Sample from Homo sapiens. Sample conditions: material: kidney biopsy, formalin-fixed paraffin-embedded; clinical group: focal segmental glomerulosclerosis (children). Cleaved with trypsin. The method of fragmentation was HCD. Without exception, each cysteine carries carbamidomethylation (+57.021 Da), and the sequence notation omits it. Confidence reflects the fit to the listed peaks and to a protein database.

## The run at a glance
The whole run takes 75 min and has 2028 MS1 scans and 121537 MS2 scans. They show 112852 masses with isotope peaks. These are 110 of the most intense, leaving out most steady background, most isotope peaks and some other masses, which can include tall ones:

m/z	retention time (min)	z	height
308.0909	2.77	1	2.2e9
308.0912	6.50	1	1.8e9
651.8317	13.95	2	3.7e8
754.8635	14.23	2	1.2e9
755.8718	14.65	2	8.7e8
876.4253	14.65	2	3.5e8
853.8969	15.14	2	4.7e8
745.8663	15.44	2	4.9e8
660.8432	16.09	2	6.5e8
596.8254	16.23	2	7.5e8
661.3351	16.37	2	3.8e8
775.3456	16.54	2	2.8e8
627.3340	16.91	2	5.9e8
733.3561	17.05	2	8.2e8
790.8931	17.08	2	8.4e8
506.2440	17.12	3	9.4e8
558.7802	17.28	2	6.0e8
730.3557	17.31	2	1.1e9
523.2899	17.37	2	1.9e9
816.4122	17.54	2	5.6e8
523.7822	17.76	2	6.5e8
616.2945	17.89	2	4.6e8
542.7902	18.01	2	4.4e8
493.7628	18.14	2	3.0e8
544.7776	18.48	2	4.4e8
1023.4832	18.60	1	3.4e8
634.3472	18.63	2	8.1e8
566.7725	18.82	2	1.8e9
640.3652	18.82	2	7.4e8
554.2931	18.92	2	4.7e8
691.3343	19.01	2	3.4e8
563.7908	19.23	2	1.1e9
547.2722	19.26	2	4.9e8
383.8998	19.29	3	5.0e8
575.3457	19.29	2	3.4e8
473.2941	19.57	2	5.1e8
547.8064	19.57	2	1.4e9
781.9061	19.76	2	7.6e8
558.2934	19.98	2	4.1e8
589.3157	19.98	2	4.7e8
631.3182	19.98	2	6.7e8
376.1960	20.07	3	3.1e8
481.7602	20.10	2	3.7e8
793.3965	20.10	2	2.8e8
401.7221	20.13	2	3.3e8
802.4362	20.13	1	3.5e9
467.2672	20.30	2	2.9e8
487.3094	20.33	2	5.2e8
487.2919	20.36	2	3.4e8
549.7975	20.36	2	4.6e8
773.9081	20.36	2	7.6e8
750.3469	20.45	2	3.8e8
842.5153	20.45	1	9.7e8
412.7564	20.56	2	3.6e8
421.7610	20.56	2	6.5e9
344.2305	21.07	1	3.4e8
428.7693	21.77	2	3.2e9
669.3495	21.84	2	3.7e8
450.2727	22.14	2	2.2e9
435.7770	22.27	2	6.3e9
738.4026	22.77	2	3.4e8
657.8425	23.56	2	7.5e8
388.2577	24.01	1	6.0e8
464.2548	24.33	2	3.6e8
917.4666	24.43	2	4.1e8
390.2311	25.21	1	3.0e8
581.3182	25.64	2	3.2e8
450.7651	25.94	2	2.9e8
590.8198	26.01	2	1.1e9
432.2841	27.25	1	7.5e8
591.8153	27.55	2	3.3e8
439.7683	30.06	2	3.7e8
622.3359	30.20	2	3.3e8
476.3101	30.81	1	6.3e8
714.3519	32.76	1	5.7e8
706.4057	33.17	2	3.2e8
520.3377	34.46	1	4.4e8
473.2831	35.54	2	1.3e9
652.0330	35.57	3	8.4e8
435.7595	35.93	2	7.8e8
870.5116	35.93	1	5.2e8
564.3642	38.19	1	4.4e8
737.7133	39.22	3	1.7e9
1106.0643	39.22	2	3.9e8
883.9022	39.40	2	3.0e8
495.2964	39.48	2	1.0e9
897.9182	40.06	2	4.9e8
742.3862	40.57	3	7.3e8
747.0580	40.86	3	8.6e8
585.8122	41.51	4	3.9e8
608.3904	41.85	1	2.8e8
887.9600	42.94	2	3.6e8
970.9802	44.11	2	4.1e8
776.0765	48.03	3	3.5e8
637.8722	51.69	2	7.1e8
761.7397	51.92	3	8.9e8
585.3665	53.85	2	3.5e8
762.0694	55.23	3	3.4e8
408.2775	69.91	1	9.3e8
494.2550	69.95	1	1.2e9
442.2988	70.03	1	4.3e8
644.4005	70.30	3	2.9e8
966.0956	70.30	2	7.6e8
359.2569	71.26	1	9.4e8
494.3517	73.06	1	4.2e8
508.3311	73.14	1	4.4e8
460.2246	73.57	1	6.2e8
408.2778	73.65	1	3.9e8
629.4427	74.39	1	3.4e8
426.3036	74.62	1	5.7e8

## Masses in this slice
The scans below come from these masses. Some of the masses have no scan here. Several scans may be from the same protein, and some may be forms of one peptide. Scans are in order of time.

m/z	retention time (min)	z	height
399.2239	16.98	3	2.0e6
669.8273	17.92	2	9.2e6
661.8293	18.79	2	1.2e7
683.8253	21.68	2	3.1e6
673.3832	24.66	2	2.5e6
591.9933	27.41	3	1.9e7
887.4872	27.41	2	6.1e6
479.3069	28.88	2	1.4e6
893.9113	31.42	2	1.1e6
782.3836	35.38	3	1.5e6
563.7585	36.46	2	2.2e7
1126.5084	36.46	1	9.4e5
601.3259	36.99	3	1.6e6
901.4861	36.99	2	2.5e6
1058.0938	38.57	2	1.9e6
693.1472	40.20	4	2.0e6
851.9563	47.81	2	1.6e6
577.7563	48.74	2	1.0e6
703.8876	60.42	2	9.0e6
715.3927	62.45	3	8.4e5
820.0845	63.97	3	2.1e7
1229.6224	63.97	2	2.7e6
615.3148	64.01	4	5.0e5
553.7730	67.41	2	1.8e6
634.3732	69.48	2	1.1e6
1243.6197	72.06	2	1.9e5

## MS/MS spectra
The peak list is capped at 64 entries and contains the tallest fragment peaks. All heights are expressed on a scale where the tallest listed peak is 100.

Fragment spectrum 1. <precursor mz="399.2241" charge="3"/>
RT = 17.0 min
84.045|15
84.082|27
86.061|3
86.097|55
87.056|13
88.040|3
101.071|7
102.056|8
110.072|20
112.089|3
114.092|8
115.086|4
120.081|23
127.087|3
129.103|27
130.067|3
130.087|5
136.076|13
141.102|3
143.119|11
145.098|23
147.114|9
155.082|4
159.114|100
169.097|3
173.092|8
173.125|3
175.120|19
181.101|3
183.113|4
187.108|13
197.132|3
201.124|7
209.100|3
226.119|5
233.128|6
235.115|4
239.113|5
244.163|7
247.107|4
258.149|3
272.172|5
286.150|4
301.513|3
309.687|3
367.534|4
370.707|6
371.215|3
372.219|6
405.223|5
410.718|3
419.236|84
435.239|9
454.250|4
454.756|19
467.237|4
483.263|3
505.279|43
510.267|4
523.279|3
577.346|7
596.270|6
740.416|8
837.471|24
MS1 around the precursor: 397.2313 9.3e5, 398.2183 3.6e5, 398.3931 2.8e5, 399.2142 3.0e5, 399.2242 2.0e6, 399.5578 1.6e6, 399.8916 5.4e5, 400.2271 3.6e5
Labelled peaks:
175.120 y1
272.172 y2
435.239 y3
577.346 y4
740.416 y5
370.707 y5 2+
837.471 y6
419.236 y6 2+
454.756 y7 2+
505.279 y8 2+
187.108 b2
410.718 y6-NH3 2+
169.097 b2-H2O
159.114 a2
145.098 int. TA-CO
155.082 int. TA-H2O
173.092 int. TA
183.113 int. VT-H2O
201.124 int. VT
136.076 imm(Y)
Interpretation: SVTAPYK[Methyl]YPR
Conf.: very likely, 90%
Not ruled out: none

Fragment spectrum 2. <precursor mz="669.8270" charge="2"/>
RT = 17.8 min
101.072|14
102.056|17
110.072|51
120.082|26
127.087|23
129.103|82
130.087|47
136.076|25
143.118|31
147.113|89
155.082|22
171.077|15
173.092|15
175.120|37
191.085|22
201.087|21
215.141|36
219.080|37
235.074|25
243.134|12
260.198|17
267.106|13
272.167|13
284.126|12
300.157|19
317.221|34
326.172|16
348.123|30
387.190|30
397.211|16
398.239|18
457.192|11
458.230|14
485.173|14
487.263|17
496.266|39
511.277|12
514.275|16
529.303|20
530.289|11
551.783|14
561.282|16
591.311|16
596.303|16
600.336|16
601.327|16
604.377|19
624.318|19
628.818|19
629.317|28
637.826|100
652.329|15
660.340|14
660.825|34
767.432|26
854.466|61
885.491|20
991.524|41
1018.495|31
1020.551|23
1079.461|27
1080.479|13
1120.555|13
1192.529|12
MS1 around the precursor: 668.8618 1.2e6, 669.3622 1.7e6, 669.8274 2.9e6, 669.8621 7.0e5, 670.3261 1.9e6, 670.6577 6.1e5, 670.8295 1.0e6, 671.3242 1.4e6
Labelled peaks:
147.113 y1
260.198 y2
317.221 y3
767.432 y7
854.466 y8
991.524 y9
496.266 y9 2+
1120.555 y10
596.303 y11 2+
219.080 b2
348.123 b3
1079.461 b10
1192.529 b11
129.103 y1-H2O
130.087 y1-NH3
487.263 y9-H2O 2+
551.783 y10-H2O 2+
155.082 b2-CH4SO
284.126 b3-CH4SO
191.085 a2
637.826 precursor-CH4SO 2+
660.825 precursor-H2O 2+
173.092 int. AE-CO
201.087 int. AE
102.056 imm(E)
110.072 imm(H)
136.076 imm(Y)
Interpretation: M[Oxidation]AEHSYSSLGLK
Conf.: near certain, 99%
Not ruled out: none

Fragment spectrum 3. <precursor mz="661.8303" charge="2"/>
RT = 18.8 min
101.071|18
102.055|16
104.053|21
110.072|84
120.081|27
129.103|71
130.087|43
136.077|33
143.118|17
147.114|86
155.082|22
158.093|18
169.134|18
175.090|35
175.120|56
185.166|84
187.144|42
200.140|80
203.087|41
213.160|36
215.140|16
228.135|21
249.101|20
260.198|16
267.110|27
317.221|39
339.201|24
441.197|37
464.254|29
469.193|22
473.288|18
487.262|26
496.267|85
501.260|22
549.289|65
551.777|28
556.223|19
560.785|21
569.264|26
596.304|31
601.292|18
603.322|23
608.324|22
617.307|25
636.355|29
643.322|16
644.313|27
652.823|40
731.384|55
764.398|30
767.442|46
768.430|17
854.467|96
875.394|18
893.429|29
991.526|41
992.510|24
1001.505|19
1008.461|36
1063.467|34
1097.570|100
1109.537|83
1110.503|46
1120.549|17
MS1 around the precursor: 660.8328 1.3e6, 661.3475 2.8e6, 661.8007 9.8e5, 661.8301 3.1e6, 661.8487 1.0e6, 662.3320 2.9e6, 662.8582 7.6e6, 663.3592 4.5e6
Against scan 2, this peptide measures about 15.99 Da lighter. The peaks in common include scan 2's y1, y2, y3, y7, y8, y9, y9 2+ and y11 2+. Shifted by that mass: scan 2's b2 to 203.087, b10 to 1063.467.
Labelled peaks:
147.114 y1
260.198 y2
317.221 y3
767.442 y7
854.467 y8
991.526 y9
496.267 y9 2+
560.785 y10 2+
596.304 y11 2+
203.087 b2
469.193 b4
556.223 b5
1063.467 b10
129.103 y1-H2O
130.087 y1-NH3
487.262 y9-H2O 2+
551.777 y10-H2O 2+
175.090 a2
441.197 a4
652.823 precursor-H2O 2+
102.055 imm(E)
104.053 imm(M)
110.072 imm(H)
136.077 imm(Y)
Interpretation: MAEHSYSSLGLK
Conf.: near certain, 99%
Not ruled out: none

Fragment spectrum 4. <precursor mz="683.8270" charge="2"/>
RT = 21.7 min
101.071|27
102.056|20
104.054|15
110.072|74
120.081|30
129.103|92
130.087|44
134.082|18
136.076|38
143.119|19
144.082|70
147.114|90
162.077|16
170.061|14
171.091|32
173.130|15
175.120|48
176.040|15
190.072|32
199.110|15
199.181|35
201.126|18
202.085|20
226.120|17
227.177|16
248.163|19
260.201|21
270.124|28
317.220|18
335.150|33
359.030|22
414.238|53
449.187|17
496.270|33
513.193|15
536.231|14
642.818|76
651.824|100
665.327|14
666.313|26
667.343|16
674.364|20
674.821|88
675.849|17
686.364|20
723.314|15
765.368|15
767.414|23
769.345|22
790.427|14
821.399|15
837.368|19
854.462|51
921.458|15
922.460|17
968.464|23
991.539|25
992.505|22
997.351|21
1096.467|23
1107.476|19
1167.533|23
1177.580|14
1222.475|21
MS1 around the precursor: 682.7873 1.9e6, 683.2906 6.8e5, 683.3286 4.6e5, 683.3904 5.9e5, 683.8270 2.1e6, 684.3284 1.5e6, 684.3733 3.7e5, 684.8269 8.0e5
Compared with scan 2, this peptide measures about 28.00 Da heavier. Recurring here: that scan's y1, y2, y3, y8, y9 and y9 2+.
Labelled peaks:
147.114 y1
260.201 y2
317.220 y3
854.462 y8
991.539 y9
496.270 y9 2+
176.040 b1
129.103 y1-H2O
130.087 y1-NH3
651.824 precursor-CH4SO 2+
674.821 precursor-H2O 2+
102.056 imm(E)
104.054 imm(M)
110.072 imm(H)
136.076 imm(Y)
Interpretation: [Formyl]-M[Oxidation]AEHSYSSLGLK
Conf.: very likely, 85%
Not ruled out: other [long shot, 15%]

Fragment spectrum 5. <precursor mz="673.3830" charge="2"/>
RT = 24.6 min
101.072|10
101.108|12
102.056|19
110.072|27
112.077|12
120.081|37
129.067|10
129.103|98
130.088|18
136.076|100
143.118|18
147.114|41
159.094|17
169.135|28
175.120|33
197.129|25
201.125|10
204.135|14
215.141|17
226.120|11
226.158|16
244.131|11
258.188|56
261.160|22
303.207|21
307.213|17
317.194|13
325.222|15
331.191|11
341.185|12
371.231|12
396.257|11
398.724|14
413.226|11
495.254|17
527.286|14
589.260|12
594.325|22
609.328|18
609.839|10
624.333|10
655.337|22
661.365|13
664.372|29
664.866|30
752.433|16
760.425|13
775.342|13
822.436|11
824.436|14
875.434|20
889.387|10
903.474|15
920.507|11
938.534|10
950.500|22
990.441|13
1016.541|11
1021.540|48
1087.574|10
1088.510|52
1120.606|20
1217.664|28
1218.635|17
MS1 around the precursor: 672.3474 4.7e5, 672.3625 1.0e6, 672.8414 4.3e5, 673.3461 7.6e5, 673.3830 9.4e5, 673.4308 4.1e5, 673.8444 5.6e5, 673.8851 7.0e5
Labelled peaks:
147.114 y1
261.160 y2
495.254 y4
594.325 y5
822.436 y7
950.500 y9
1021.540 y10
1120.606 y11
1217.664 y12
609.328 y12 2+
226.158 b2
325.222 b3
396.257 b4
752.433 b8
938.534 b10
129.103 y1-H2O
130.088 y1-NH3
244.131 y2-NH3
307.213 b3-H2O
920.507 b10-H2O
101.108 a1
664.372 precursor-H2O 2+
664.866 precursor-NH3 2+
120.081 imm(F)
Interpretation: KPVAGALDVSFNK
Conf.: near certain, 99%
Not ruled out: none

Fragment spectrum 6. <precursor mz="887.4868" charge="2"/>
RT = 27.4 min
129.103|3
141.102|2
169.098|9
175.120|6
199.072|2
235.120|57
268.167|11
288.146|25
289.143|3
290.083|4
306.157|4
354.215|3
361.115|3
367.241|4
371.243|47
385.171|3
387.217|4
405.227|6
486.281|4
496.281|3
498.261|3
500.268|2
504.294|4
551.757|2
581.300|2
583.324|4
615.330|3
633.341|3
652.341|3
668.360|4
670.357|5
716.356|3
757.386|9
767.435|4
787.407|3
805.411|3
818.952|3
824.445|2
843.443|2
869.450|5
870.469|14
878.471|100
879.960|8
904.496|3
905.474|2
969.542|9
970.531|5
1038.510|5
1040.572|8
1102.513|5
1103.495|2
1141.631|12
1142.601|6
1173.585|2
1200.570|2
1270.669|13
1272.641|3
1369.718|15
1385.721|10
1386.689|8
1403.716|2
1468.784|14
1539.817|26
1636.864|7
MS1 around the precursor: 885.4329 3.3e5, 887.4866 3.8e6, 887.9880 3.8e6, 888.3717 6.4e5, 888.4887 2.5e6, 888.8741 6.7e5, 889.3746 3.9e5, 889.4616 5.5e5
Labelled peaks:
175.120 y1
371.243 y3
583.324 y5
670.357 y6
757.386 y7
870.469 y8
969.542 y9
1040.572 y10
1141.631 y11
1270.669 y12
1369.718 y13
1468.784 y14
1539.817 y15
1636.864 y16
818.952 y16 2+
235.120 b2
306.157 b3
405.227 b4
504.294 b5
633.341 b6
805.411 b8
904.496 b9
1403.716 b14
354.215 y3-NH3
652.341 y6-H2O
288.146 b3-H2O
387.217 b4-H2O
486.281 b5-H2O
615.330 b6-H2O
787.407 b8-H2O
1385.721 b14-H2O
878.471 precursor-H2O 2+
141.102 int. PA-CO
169.098 int. PA
268.167 int. PAV
496.281 int. PAVVE
Interpretation: HPAVVETAVISSPDPVR
Conf.: near certain, 99%
Not ruled out: none

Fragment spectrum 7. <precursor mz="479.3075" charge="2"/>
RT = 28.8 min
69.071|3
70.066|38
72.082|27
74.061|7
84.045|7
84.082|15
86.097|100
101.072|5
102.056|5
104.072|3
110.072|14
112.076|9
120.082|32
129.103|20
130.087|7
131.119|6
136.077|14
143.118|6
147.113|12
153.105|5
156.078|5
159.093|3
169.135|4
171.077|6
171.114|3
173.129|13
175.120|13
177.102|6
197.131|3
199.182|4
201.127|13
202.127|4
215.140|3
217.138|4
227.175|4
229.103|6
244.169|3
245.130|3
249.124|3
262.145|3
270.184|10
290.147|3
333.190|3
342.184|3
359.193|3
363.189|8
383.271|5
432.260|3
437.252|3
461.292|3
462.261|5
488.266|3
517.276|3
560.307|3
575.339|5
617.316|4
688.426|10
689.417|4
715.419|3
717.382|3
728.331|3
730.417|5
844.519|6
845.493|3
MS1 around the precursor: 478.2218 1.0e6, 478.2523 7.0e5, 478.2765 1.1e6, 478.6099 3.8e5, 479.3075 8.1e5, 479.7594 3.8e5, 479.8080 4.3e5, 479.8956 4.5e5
Labelled peaks:
147.113 y1
363.189 y3
462.261 y4
575.339 y5
688.426 y6
844.519 y7
270.184 b2
383.271 b3
129.103 y1-H2O
130.087 y1-NH3
72.082 imm(V)
84.045 imm(E-H2O)
84.082 imm(K-NH3)
86.097 imm(L/I)
102.056 imm(E)
Interpretation: IK[Formyl]LLVSEK
Conf.: likely, 80%
Not ruled out: [Formyl]-IKLLVSEK [long shot, 5%]

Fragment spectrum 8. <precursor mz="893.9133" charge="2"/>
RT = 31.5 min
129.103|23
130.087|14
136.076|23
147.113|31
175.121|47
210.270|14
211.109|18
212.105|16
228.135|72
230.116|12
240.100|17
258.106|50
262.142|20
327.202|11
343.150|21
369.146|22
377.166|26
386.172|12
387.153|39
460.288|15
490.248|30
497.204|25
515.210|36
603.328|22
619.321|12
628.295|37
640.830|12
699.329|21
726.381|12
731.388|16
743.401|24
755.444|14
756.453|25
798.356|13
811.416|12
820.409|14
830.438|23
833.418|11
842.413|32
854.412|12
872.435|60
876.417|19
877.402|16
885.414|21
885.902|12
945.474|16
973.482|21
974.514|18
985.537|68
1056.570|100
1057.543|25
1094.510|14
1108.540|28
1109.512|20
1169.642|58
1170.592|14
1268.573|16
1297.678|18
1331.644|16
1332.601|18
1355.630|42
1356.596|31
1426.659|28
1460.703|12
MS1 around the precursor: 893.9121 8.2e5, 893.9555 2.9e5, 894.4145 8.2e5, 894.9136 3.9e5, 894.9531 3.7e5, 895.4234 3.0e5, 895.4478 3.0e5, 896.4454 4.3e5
Labelled peaks:
147.113 y1
262.142 y2
377.166 y3
490.248 y4
603.328 y5
731.388 y6
945.474 y8
1108.540 y9
1268.573 y10
1355.630 y11
1426.659 y12
129.103 y1-H2O
130.087 y1-NH3
343.150 b4-H2O
136.076 imm(Y)
Interpretation: MGTAASCYDVQIIDDK
Conf.: near certain, 99%
Not ruled out: none

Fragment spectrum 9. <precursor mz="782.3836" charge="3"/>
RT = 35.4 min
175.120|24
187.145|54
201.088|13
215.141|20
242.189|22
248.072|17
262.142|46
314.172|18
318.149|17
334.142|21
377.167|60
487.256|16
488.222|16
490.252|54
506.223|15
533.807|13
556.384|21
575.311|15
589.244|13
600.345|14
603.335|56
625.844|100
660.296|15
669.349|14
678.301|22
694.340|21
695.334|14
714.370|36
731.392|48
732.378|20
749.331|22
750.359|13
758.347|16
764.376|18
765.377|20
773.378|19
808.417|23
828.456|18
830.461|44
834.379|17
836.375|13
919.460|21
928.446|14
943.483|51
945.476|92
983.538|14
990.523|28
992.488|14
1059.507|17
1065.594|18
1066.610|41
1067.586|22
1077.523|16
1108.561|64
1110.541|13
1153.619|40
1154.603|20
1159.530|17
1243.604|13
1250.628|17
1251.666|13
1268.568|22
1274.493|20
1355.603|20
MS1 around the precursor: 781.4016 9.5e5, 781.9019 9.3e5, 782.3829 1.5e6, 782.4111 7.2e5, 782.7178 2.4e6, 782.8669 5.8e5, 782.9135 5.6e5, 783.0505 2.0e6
Compared with scan 8, the neutral mass is about 558.32 Da heavier. Shared peaks include scan 8's y3, y4, y5, y6, y8, y9, y10 and y11.
Labelled peaks:
262.142 y2
377.167 y3
490.252 y4
603.335 y5
731.392 y6
830.461 y7
945.476 y8
1108.561 y9
1268.568 y10
1355.603 y11
678.301 y11 2+
242.189 b2
919.460 b9
990.523 b10
1077.523 b11
758.347 b14 2+
928.446 b17 2+
714.370 y6-NH3
749.331 b14-H2O 2+
248.072 int. SC
506.223 int. YDVQ
Interpretation: IKPGYMGTAASCYDVQIIDDK
Conf.: near certain, 99%
Not ruled out: none

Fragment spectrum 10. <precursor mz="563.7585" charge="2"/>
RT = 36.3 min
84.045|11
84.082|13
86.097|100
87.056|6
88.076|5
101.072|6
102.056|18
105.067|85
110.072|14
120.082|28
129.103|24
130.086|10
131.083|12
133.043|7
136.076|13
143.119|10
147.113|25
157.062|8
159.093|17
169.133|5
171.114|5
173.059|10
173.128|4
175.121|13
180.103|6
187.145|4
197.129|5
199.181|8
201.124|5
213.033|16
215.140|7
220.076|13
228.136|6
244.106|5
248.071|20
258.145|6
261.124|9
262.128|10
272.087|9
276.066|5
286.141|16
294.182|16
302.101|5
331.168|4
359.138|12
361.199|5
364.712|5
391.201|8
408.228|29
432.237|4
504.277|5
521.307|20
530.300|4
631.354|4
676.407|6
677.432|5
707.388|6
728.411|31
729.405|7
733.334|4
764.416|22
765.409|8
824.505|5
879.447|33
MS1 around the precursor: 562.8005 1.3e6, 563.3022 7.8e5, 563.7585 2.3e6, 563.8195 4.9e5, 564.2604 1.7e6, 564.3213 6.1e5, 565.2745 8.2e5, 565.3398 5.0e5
Labelled peaks:
147.113 y1
294.182 y2
408.228 y3
521.307 y4
707.388 y5
764.416 y6
879.447 y7
248.071 b2
129.103 y1-H2O
130.086 y1-NH3
391.201 y3-NH3
504.277 y4-NH3
220.076 a2
228.136 int. LN
276.066 int. CD
359.138 int. DGW
84.082 imm(K-NH3)
86.097 imm(L/I)
87.056 imm(N)
120.082 imm(F)
133.043 imm(C(cam))
159.093 imm(W)
Interpretation: SCDGWLNFK
Conf.: near certain, 99%
Not ruled out: none

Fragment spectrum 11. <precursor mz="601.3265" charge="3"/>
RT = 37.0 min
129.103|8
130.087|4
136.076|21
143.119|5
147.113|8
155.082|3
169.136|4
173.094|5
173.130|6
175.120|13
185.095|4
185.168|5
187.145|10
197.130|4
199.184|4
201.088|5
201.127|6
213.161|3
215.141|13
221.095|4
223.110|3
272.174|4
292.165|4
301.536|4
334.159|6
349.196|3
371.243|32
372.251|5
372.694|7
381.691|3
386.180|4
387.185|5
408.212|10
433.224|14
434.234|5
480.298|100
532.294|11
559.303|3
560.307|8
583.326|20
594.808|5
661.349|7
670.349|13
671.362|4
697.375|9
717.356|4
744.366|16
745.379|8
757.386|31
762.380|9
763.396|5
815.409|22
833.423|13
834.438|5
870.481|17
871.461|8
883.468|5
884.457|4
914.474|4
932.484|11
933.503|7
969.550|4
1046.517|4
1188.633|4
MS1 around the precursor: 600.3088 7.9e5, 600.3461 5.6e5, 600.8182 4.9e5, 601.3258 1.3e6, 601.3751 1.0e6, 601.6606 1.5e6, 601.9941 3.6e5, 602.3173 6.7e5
Against scan 6, this peptide measures about 28.00 Da heavier. The peaks in common include that scan's y1, y3, y5, y6, y7, y8 and y9. Shifted by that mass: scan 6's b3 to 334.159, b4 to 433.224, b5 to 532.294, b8 to 833.423, b9 to 932.484.
Labelled peaks:
175.120 y1
371.243 y3
583.326 y5
292.165 y5 2+
670.349 y6
757.386 y7
870.481 y8
969.550 y9
334.159 b3
433.224 b4
532.294 b5
762.380 b7
381.691 b7 2+
833.423 b8
932.484 b9
744.366 b7-H2O
372.694 b7-H2O 2+
815.409 b8-H2O
408.212 b8-H2O 2+
914.474 b9-H2O
155.082 int. TA-H2O
169.136 int. PV-CO
173.094 int. TA
173.130 int. IS-CO
185.095 int. SP
197.130 int. PV
201.127 int. IS
213.161 int. VI
Interpretation: [Formyl]-HPAVVETAVISSPDPVR
Conf.: very likely, 85%
Not ruled out: other [long shot, 15%]

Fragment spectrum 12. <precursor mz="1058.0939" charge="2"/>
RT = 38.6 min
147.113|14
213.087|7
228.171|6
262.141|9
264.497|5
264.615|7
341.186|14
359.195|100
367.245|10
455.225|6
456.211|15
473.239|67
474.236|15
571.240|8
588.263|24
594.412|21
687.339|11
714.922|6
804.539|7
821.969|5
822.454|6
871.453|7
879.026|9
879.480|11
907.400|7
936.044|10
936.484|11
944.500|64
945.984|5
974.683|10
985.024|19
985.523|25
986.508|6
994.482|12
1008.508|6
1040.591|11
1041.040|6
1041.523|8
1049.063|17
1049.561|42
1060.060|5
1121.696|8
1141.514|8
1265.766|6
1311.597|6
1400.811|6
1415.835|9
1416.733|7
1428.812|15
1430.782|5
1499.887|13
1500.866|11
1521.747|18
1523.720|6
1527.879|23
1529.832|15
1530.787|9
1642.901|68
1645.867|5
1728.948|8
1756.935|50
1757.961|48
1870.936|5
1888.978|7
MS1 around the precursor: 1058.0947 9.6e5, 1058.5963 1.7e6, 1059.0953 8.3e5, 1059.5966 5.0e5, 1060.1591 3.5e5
Labelled peaks:
147.113 y1
262.141 y2
359.195 y3
473.239 y4
588.263 y5
687.339 y6
907.400 y8
1141.514 y10
1311.597 y12
1521.747 y14
944.500 y17 2+
228.171 b2
594.412 b5
804.539 b7
1265.766 b12
1428.812 b13
714.922 b13 2+
1527.879 b14
1642.901 b15
821.969 b15 2+
985.024 b18 2+
341.186 y3-H2O
455.225 y4-H2O
456.211 y4-NH3
571.240 y5-NH3
1870.936 y17-NH3
1049.063 precursor-H2O 2+
1049.561 precursor-NH3 2+
213.087 int. PD
367.245 int. PIR
985.523 b18 2+ isotope
Interpretation: VKPIRPIGIFSGYVDNPDK
Conf.: near certain, 99%
Not ruled out: none

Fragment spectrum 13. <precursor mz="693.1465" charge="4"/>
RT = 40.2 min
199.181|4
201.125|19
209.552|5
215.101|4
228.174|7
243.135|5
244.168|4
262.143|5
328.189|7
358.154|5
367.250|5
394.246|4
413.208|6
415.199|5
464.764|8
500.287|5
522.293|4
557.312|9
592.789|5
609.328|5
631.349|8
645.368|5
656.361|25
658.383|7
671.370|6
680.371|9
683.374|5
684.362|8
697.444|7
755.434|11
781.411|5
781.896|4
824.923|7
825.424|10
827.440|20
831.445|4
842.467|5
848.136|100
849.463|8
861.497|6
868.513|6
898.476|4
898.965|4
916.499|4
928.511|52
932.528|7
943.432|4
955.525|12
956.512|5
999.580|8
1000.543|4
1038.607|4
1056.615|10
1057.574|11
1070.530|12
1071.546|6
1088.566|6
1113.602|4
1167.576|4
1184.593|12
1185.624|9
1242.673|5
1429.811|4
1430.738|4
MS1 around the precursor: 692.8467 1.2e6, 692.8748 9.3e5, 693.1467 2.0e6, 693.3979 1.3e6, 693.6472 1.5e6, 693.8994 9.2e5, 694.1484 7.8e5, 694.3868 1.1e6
Labelled peaks: no assignments
Interpretation: not identified

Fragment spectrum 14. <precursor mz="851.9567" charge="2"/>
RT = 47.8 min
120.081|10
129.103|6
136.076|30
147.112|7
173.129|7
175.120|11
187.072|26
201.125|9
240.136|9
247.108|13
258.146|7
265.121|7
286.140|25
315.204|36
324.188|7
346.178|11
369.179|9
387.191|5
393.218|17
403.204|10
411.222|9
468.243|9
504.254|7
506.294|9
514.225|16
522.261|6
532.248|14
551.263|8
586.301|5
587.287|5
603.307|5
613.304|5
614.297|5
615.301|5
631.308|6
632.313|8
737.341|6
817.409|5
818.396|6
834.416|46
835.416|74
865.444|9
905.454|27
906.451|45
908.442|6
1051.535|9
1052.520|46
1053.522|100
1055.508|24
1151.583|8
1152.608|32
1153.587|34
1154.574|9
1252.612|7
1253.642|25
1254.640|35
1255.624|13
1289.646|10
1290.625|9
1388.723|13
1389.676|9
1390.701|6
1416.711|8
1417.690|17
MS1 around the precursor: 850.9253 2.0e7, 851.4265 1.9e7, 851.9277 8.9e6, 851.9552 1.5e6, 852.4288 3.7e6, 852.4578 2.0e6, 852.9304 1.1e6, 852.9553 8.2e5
Labelled peaks:
147.112 y1
315.204 y3
865.444 y8
1051.535 y9
324.188 b3
411.222 b4
1289.646 b11
1388.723 b12
129.103 y1-H2O
201.125 y2-NH3
393.218 b4-H2O
506.294 b5-H2O
Interpretation: [Gln->pyro-Glu]-QLVSLQWGHQEVPAK
Conf.: very likely, 90%
Not ruled out: none

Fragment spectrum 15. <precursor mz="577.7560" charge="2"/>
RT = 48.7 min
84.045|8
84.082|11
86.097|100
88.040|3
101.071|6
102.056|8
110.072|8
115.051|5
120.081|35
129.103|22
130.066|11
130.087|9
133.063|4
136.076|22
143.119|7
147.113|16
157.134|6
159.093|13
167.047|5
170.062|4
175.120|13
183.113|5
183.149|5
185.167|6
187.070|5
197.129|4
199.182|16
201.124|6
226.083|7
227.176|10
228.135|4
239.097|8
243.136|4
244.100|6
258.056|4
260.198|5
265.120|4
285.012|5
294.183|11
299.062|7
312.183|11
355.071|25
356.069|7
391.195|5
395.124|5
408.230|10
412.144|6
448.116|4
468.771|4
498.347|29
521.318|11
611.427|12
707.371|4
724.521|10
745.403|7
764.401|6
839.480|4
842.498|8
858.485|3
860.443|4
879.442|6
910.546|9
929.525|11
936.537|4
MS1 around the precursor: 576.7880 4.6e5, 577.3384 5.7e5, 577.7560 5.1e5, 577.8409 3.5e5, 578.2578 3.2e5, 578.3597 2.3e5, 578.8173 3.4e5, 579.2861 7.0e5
Compared with scan 10, this peptide measures about 27.99 Da heavier. The peaks in common include scan 10's y1, y2, y3, y4, y6 and y7.
Labelled peaks:
147.113 y1
294.183 y2
408.230 y3
521.318 y4
764.401 y6
879.442 y7
448.116 b4
129.103 y1-H2O
130.087 y1-NH3
391.195 y3-NH3
258.056 b2-H2O
88.040 a1
84.082 imm(K-NH3)
86.097 imm(L/I)
120.081 imm(F)
159.093 imm(W)
Interpretation: [Formyl]-SCDGWLNFK
Conf.: very likely, 90%
Not ruled out: none

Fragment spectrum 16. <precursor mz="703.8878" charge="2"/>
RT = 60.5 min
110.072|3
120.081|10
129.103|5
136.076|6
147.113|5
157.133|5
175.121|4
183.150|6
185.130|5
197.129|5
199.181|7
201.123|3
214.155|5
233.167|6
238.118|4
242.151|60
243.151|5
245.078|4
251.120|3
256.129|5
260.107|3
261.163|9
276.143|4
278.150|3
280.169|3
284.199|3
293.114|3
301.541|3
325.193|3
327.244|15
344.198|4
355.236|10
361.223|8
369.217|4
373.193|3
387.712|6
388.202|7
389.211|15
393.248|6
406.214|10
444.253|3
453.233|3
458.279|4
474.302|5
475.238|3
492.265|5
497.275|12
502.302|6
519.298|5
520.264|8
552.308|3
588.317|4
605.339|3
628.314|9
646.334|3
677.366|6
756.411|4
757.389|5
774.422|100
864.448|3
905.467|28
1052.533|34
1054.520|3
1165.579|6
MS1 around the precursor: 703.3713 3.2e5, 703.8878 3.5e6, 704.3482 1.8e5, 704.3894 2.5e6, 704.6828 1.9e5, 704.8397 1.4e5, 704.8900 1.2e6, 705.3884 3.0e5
Labelled peaks:
147.113 y1
278.150 y2
406.214 y3
519.298 y4
677.366 y6
774.422 y7
387.712 y7 2+
905.467 y8
453.233 y8 2+
1052.533 y9
242.151 b3
355.236 b4
502.302 b5
129.103 y1-H2O
388.202 y3-H2O
756.411 y7-H2O
757.389 y7-NH3
214.155 a3
233.167 int. IF-CO
238.118 int. PGT-H2O
256.129 int. PGT
260.107 int. QM
261.163 int. IF
284.199 int. GLI
369.217 int. PGTI
373.193 int. IQM
497.275 int. PGTIQ
628.314 int. PGTIQM
120.081 imm(F)
Interpretation: AGLIFMPGTIQMK
Conf.: near certain, 99%
Not ruled out: none

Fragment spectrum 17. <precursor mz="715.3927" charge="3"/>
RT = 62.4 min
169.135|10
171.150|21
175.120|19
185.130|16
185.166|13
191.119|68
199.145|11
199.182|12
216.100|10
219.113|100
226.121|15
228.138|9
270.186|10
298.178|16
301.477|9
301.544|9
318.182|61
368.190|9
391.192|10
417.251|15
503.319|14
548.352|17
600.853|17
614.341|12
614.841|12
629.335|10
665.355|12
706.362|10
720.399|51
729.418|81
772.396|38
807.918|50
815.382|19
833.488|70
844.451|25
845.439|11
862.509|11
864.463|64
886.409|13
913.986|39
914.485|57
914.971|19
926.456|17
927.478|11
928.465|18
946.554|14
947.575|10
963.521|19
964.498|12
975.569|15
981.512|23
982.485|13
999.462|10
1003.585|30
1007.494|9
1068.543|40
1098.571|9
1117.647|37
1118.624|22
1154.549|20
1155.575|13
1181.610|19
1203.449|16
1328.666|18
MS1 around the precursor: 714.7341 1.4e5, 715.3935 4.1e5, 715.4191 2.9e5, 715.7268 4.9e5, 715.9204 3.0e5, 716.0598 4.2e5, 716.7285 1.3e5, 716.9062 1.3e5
Labelled peaks:
503.319 y4
729.418 y6
844.451 y7
981.512 y8
1068.543 y9
1181.610 y10
1328.666 y11
772.396 y13 2+
807.918 y14 2+
864.463 y15 2+
913.986 y16 2+
219.113 b2
318.182 b3
417.251 b4
963.521 b9
614.341 y5-H2O
191.119 a2
171.150 int. VV-CO
185.130 int. LA
199.145 int. VV
216.100 int. SQ
914.485 y16 2+ isotope
Interpretation: AFVVLASQFLSHDPEQLTK[Methyl]
Conf.: likely, 65%
Not ruled out: AFVVLASQFLSHDPE[Methyl]QLTK [long shot, 10%]; other [long shot, 25%]

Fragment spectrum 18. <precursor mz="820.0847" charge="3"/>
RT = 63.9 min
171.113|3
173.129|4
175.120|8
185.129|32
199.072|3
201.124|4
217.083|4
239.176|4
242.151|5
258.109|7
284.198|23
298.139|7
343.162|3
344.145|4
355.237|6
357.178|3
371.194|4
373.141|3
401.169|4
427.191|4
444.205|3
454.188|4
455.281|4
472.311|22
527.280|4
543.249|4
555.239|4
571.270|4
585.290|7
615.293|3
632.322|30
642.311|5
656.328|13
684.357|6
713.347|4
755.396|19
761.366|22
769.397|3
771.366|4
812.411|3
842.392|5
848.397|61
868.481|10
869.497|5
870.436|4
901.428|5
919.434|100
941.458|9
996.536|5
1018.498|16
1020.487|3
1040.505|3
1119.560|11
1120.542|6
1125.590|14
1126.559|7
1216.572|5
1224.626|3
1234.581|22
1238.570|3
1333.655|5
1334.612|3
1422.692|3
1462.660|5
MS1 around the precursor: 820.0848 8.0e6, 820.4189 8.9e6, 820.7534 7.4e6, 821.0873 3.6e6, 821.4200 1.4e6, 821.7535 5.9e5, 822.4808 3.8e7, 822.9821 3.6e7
Labelled peaks:
175.120 y1
632.322 y5
761.366 y6
848.397 y7
919.434 y8
1018.498 y9
1119.560 y10
1234.581 y11
1333.655 y12
185.129 b2
284.198 b3
355.237 b4
527.280 b6
656.328 b7
755.396 b8
868.481 b9
996.536 b10
1125.590 b11
615.293 y5-NH3
901.428 y8-H2O
1216.572 y11-H2O
171.113 int. VA
173.129 int. TV-CO
199.072 int. DT-H2O
201.124 int. TV
217.083 int. DT
242.151 int. IQ
258.109 int. QE
343.162 int. VAGD
344.145 int. DEV
357.178 int. QEV
371.194 int. IQE
401.169 int. GDEV
Interpretation: AIVAGDEVIQEVDTVASECPSLR
Conf.: near certain, 99%
Not ruled out: none

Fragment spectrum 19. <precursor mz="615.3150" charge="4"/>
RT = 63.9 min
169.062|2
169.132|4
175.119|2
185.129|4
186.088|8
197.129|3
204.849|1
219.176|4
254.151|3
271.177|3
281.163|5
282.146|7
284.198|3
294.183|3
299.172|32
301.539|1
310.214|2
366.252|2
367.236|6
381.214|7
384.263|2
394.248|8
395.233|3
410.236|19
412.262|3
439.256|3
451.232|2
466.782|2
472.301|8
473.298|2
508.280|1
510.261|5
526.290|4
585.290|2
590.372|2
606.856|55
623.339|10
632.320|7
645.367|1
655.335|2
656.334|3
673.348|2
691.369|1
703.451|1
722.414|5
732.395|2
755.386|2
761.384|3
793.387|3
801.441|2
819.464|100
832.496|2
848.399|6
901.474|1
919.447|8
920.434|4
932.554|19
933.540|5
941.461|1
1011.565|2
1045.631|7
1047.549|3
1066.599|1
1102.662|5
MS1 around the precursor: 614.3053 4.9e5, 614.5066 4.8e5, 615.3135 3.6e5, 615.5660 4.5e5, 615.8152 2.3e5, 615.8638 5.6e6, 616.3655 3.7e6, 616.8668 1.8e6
The same neutral mass as scan 18, in a different charge state and at about the same time. Shared peaks include scan 18's b2, b3, b7, b8, y1, y5, y7 and y8.
Labelled peaks:
175.119 y1
632.320 y5
848.399 y7
919.447 y8
185.129 b2
284.198 b3
412.262 b5
656.334 b7
755.386 b8
271.177 y2-NH3
394.248 b5-H2O
384.263 a5
Interpretation: AIVAGDEVIQEVDTVASECPSLR
Conf.: very likely, 90%
Not ruled out: none
Looks chimeric with: QGLLPVLESFK, 2+, precursor 615.86. Ions: b2 186.088, y2 294.183, b3 299.172, y3 381.214, y4 510.261, y5 623.339, y6 722.414, y7 819.464, y8 932.554, y9 1045.631, y10 1102.662

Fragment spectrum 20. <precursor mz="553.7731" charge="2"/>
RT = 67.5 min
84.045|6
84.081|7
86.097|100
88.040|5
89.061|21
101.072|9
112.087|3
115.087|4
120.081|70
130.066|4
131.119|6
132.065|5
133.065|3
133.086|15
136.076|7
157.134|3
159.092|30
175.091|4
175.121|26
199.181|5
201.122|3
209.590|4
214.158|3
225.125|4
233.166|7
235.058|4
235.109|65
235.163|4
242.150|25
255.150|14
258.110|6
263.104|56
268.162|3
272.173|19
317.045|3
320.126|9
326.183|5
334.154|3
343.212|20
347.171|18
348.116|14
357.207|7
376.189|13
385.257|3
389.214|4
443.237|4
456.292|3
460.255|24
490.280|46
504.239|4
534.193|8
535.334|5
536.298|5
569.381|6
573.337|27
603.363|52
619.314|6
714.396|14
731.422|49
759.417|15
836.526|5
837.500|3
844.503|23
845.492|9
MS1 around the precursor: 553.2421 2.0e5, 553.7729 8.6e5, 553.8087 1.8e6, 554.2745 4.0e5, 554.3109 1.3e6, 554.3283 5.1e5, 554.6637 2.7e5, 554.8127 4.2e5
Labelled peaks:
175.121 y1
347.171 y3
460.255 y4
573.337 y5
759.417 y6
348.116 b3
534.193 b4
320.126 a3
86.097 imm(L/I)
88.040 imm(D)
112.087 imm(R-NH3)
120.081 imm(F)
159.092 imm(W)
Interpretation: [Formyl]-GDFWLLGDR
Conf.: likely, 80%
Not ruled out: other [long shot, 20%]

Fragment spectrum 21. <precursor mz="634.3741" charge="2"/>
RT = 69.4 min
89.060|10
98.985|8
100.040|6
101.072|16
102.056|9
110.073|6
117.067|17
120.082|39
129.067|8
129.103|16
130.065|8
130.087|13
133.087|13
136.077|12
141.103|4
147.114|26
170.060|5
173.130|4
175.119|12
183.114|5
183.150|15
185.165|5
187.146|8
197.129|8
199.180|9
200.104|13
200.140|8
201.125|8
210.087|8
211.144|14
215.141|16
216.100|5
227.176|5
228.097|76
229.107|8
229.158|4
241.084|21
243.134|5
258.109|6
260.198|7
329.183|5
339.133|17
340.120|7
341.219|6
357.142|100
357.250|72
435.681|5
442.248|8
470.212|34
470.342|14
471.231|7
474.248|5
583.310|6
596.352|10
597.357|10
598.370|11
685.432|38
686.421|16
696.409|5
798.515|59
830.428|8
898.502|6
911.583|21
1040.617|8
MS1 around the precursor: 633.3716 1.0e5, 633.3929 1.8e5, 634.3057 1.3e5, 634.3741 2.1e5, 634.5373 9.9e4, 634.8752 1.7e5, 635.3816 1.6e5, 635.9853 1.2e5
Labelled peaks:
147.114 y1
260.198 y2
357.250 y3
470.342 y4
685.432 y6
798.515 y7
911.583 y8
1040.617 y9
100.040 b1
228.097 b2
357.142 b3
583.310 b5
129.103 y1-H2O
130.087 y1-NH3
210.087 b2-H2O
339.133 b3-H2O
340.120 b3-NH3
200.104 a2
173.130 int. LS-CO
183.114 int. LS-H2O
183.150 int. LP-CO
199.180 int. IL-CO
201.125 int. LS
211.144 int. LP
215.141 int. EI-CO
216.100 int. SQ
227.176 int. IL
243.134 int. EI
258.109 int. QE
329.183 int. LSQ
101.072 imm(Q)
102.056 imm(E)
Interpretation: [Formyl]-AQEILSQLPIK
Conf.: very likely, 85%
Not ruled out: other [long shot, 15%]

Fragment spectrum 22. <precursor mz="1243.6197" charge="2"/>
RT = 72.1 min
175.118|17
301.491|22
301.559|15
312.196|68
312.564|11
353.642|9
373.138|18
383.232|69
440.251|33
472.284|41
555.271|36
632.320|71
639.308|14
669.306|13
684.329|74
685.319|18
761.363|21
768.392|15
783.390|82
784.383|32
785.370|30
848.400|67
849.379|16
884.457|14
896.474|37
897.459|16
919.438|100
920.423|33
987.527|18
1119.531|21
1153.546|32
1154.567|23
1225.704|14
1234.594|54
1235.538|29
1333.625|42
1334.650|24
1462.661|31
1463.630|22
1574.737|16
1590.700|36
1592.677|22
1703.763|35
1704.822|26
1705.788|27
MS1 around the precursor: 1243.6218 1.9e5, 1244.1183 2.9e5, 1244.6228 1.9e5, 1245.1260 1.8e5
Against scan 18, the neutral mass is about 27.99 Da heavier. Recurring here: that scan's y1, y5, y6, y7, y8 and y11. Shifted by that mass: that scan's b3 to 312.196, b4 to 383.232, b6 to 555.271, b7 to 684.329, b8 to 783.390.
Labelled peaks:
175.118 y1
472.284 y4
632.320 y5
761.363 y6
848.400 y7
919.438 y8
1119.531 y10
1234.594 y11
1333.625 y12
1462.661 y13
312.196 b3
383.232 b4
440.251 b5
555.271 b6
684.329 b7
783.390 b8
896.474 b9
373.138 int. AGDE
Interpretation: [Formyl]-AIVAGDEVIQEVDTVASECPSLR
Conf.: very likely, 90%
Not ruled out: none

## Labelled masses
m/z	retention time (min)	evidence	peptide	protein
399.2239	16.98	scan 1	SVTAPYK[Methyl]YPR	ACSM2A (or a close relative)
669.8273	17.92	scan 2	M[Oxidation]AEHSYSSLGLK	ACSM2A (or a close relative)
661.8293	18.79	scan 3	MAEHSYSSLGLK	ACSM2A (or a close relative)
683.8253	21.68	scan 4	[Formyl]-M[Oxidation]AEHSYSSLGLK	ACSM2A (or a close relative)
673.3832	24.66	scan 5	KPVAGALDVSFNK	COPS8
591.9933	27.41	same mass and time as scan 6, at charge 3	HPAVVETAVISSPDPVR	ACSM2A (or a close relative)
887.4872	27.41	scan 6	HPAVVETAVISSPDPVR	ACSM2A (or a close relative)
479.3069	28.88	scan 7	IK[Formyl]LLVSEK (site uncertain)	ACSM2A (or a close relative)
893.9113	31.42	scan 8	MGTAASCYDVQIIDDK	ACSM2A
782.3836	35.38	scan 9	IKPGYMGTAASCYDVQIIDDK	ACSM2A
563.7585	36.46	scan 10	SCDGWLNFK	ACSM2A (or a close relative)
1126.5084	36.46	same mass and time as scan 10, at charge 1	SCDGWLNFK	ACSM2A (or a close relative)
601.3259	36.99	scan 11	[Formyl]-HPAVVETAVISSPDPVR	ACSM2A (or a close relative)
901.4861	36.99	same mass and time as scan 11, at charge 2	[Formyl]-HPAVVETAVISSPDPVR	ACSM2A (or a close relative)
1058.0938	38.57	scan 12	VKPIRPIGIFSGYVDNPDK	ACSM2A
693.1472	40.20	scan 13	unlabelled	-
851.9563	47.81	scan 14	[Gln->pyro-Glu]-QLVSLQWGHQEVPAK	ACSM2A (or a close relative)
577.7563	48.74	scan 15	[Formyl]-SCDGWLNFK	ACSM2A (or a close relative)
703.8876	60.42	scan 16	AGLIFMPGTIQMK	ACSM2A (or a close relative)
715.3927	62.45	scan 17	AFVVLASQFLSHDPEQLTK[Methyl] (uncertain)	ACSM2A, if the peptide is right
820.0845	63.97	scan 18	AIVAGDEVIQEVDTVASECPSLR	ACSM2A (or a close relative)
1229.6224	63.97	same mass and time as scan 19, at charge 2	AIVAGDEVIQEVDTVASECPSLR	ACSM2A (or a close relative)
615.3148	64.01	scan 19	AIVAGDEVIQEVDTVASECPSLR	ACSM2A (or a close relative)
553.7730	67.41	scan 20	[Formyl]-GDFWLLGDR (uncertain)	ACSM2A (or a close relative), if the peptide is right
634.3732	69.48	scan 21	[Formyl]-AQEILSQLPIK	GLRX
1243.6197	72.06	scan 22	[Formyl]-AIVAGDEVIQEVDTVASECPSLR	ACSM2A (or a close relative)

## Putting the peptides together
- Scans 1, 2, 3, 4, 6, 7, 8, 9, 10, 11, 12, 14, 15, 16, 18, 19 and 22: 11 peptides of Acyl-coenzyme A synthetase ACSM2A, mitochondrial (ACSM2A, Q08AH3). These scans cover residues 29-43, 129-141, 156-195, 230-241, 378-398, 414-432, 485-501 and 533-542 of its 577 residues. 8 of the peptides could also come from a close relative. Scans 17 and 20 may belong here too.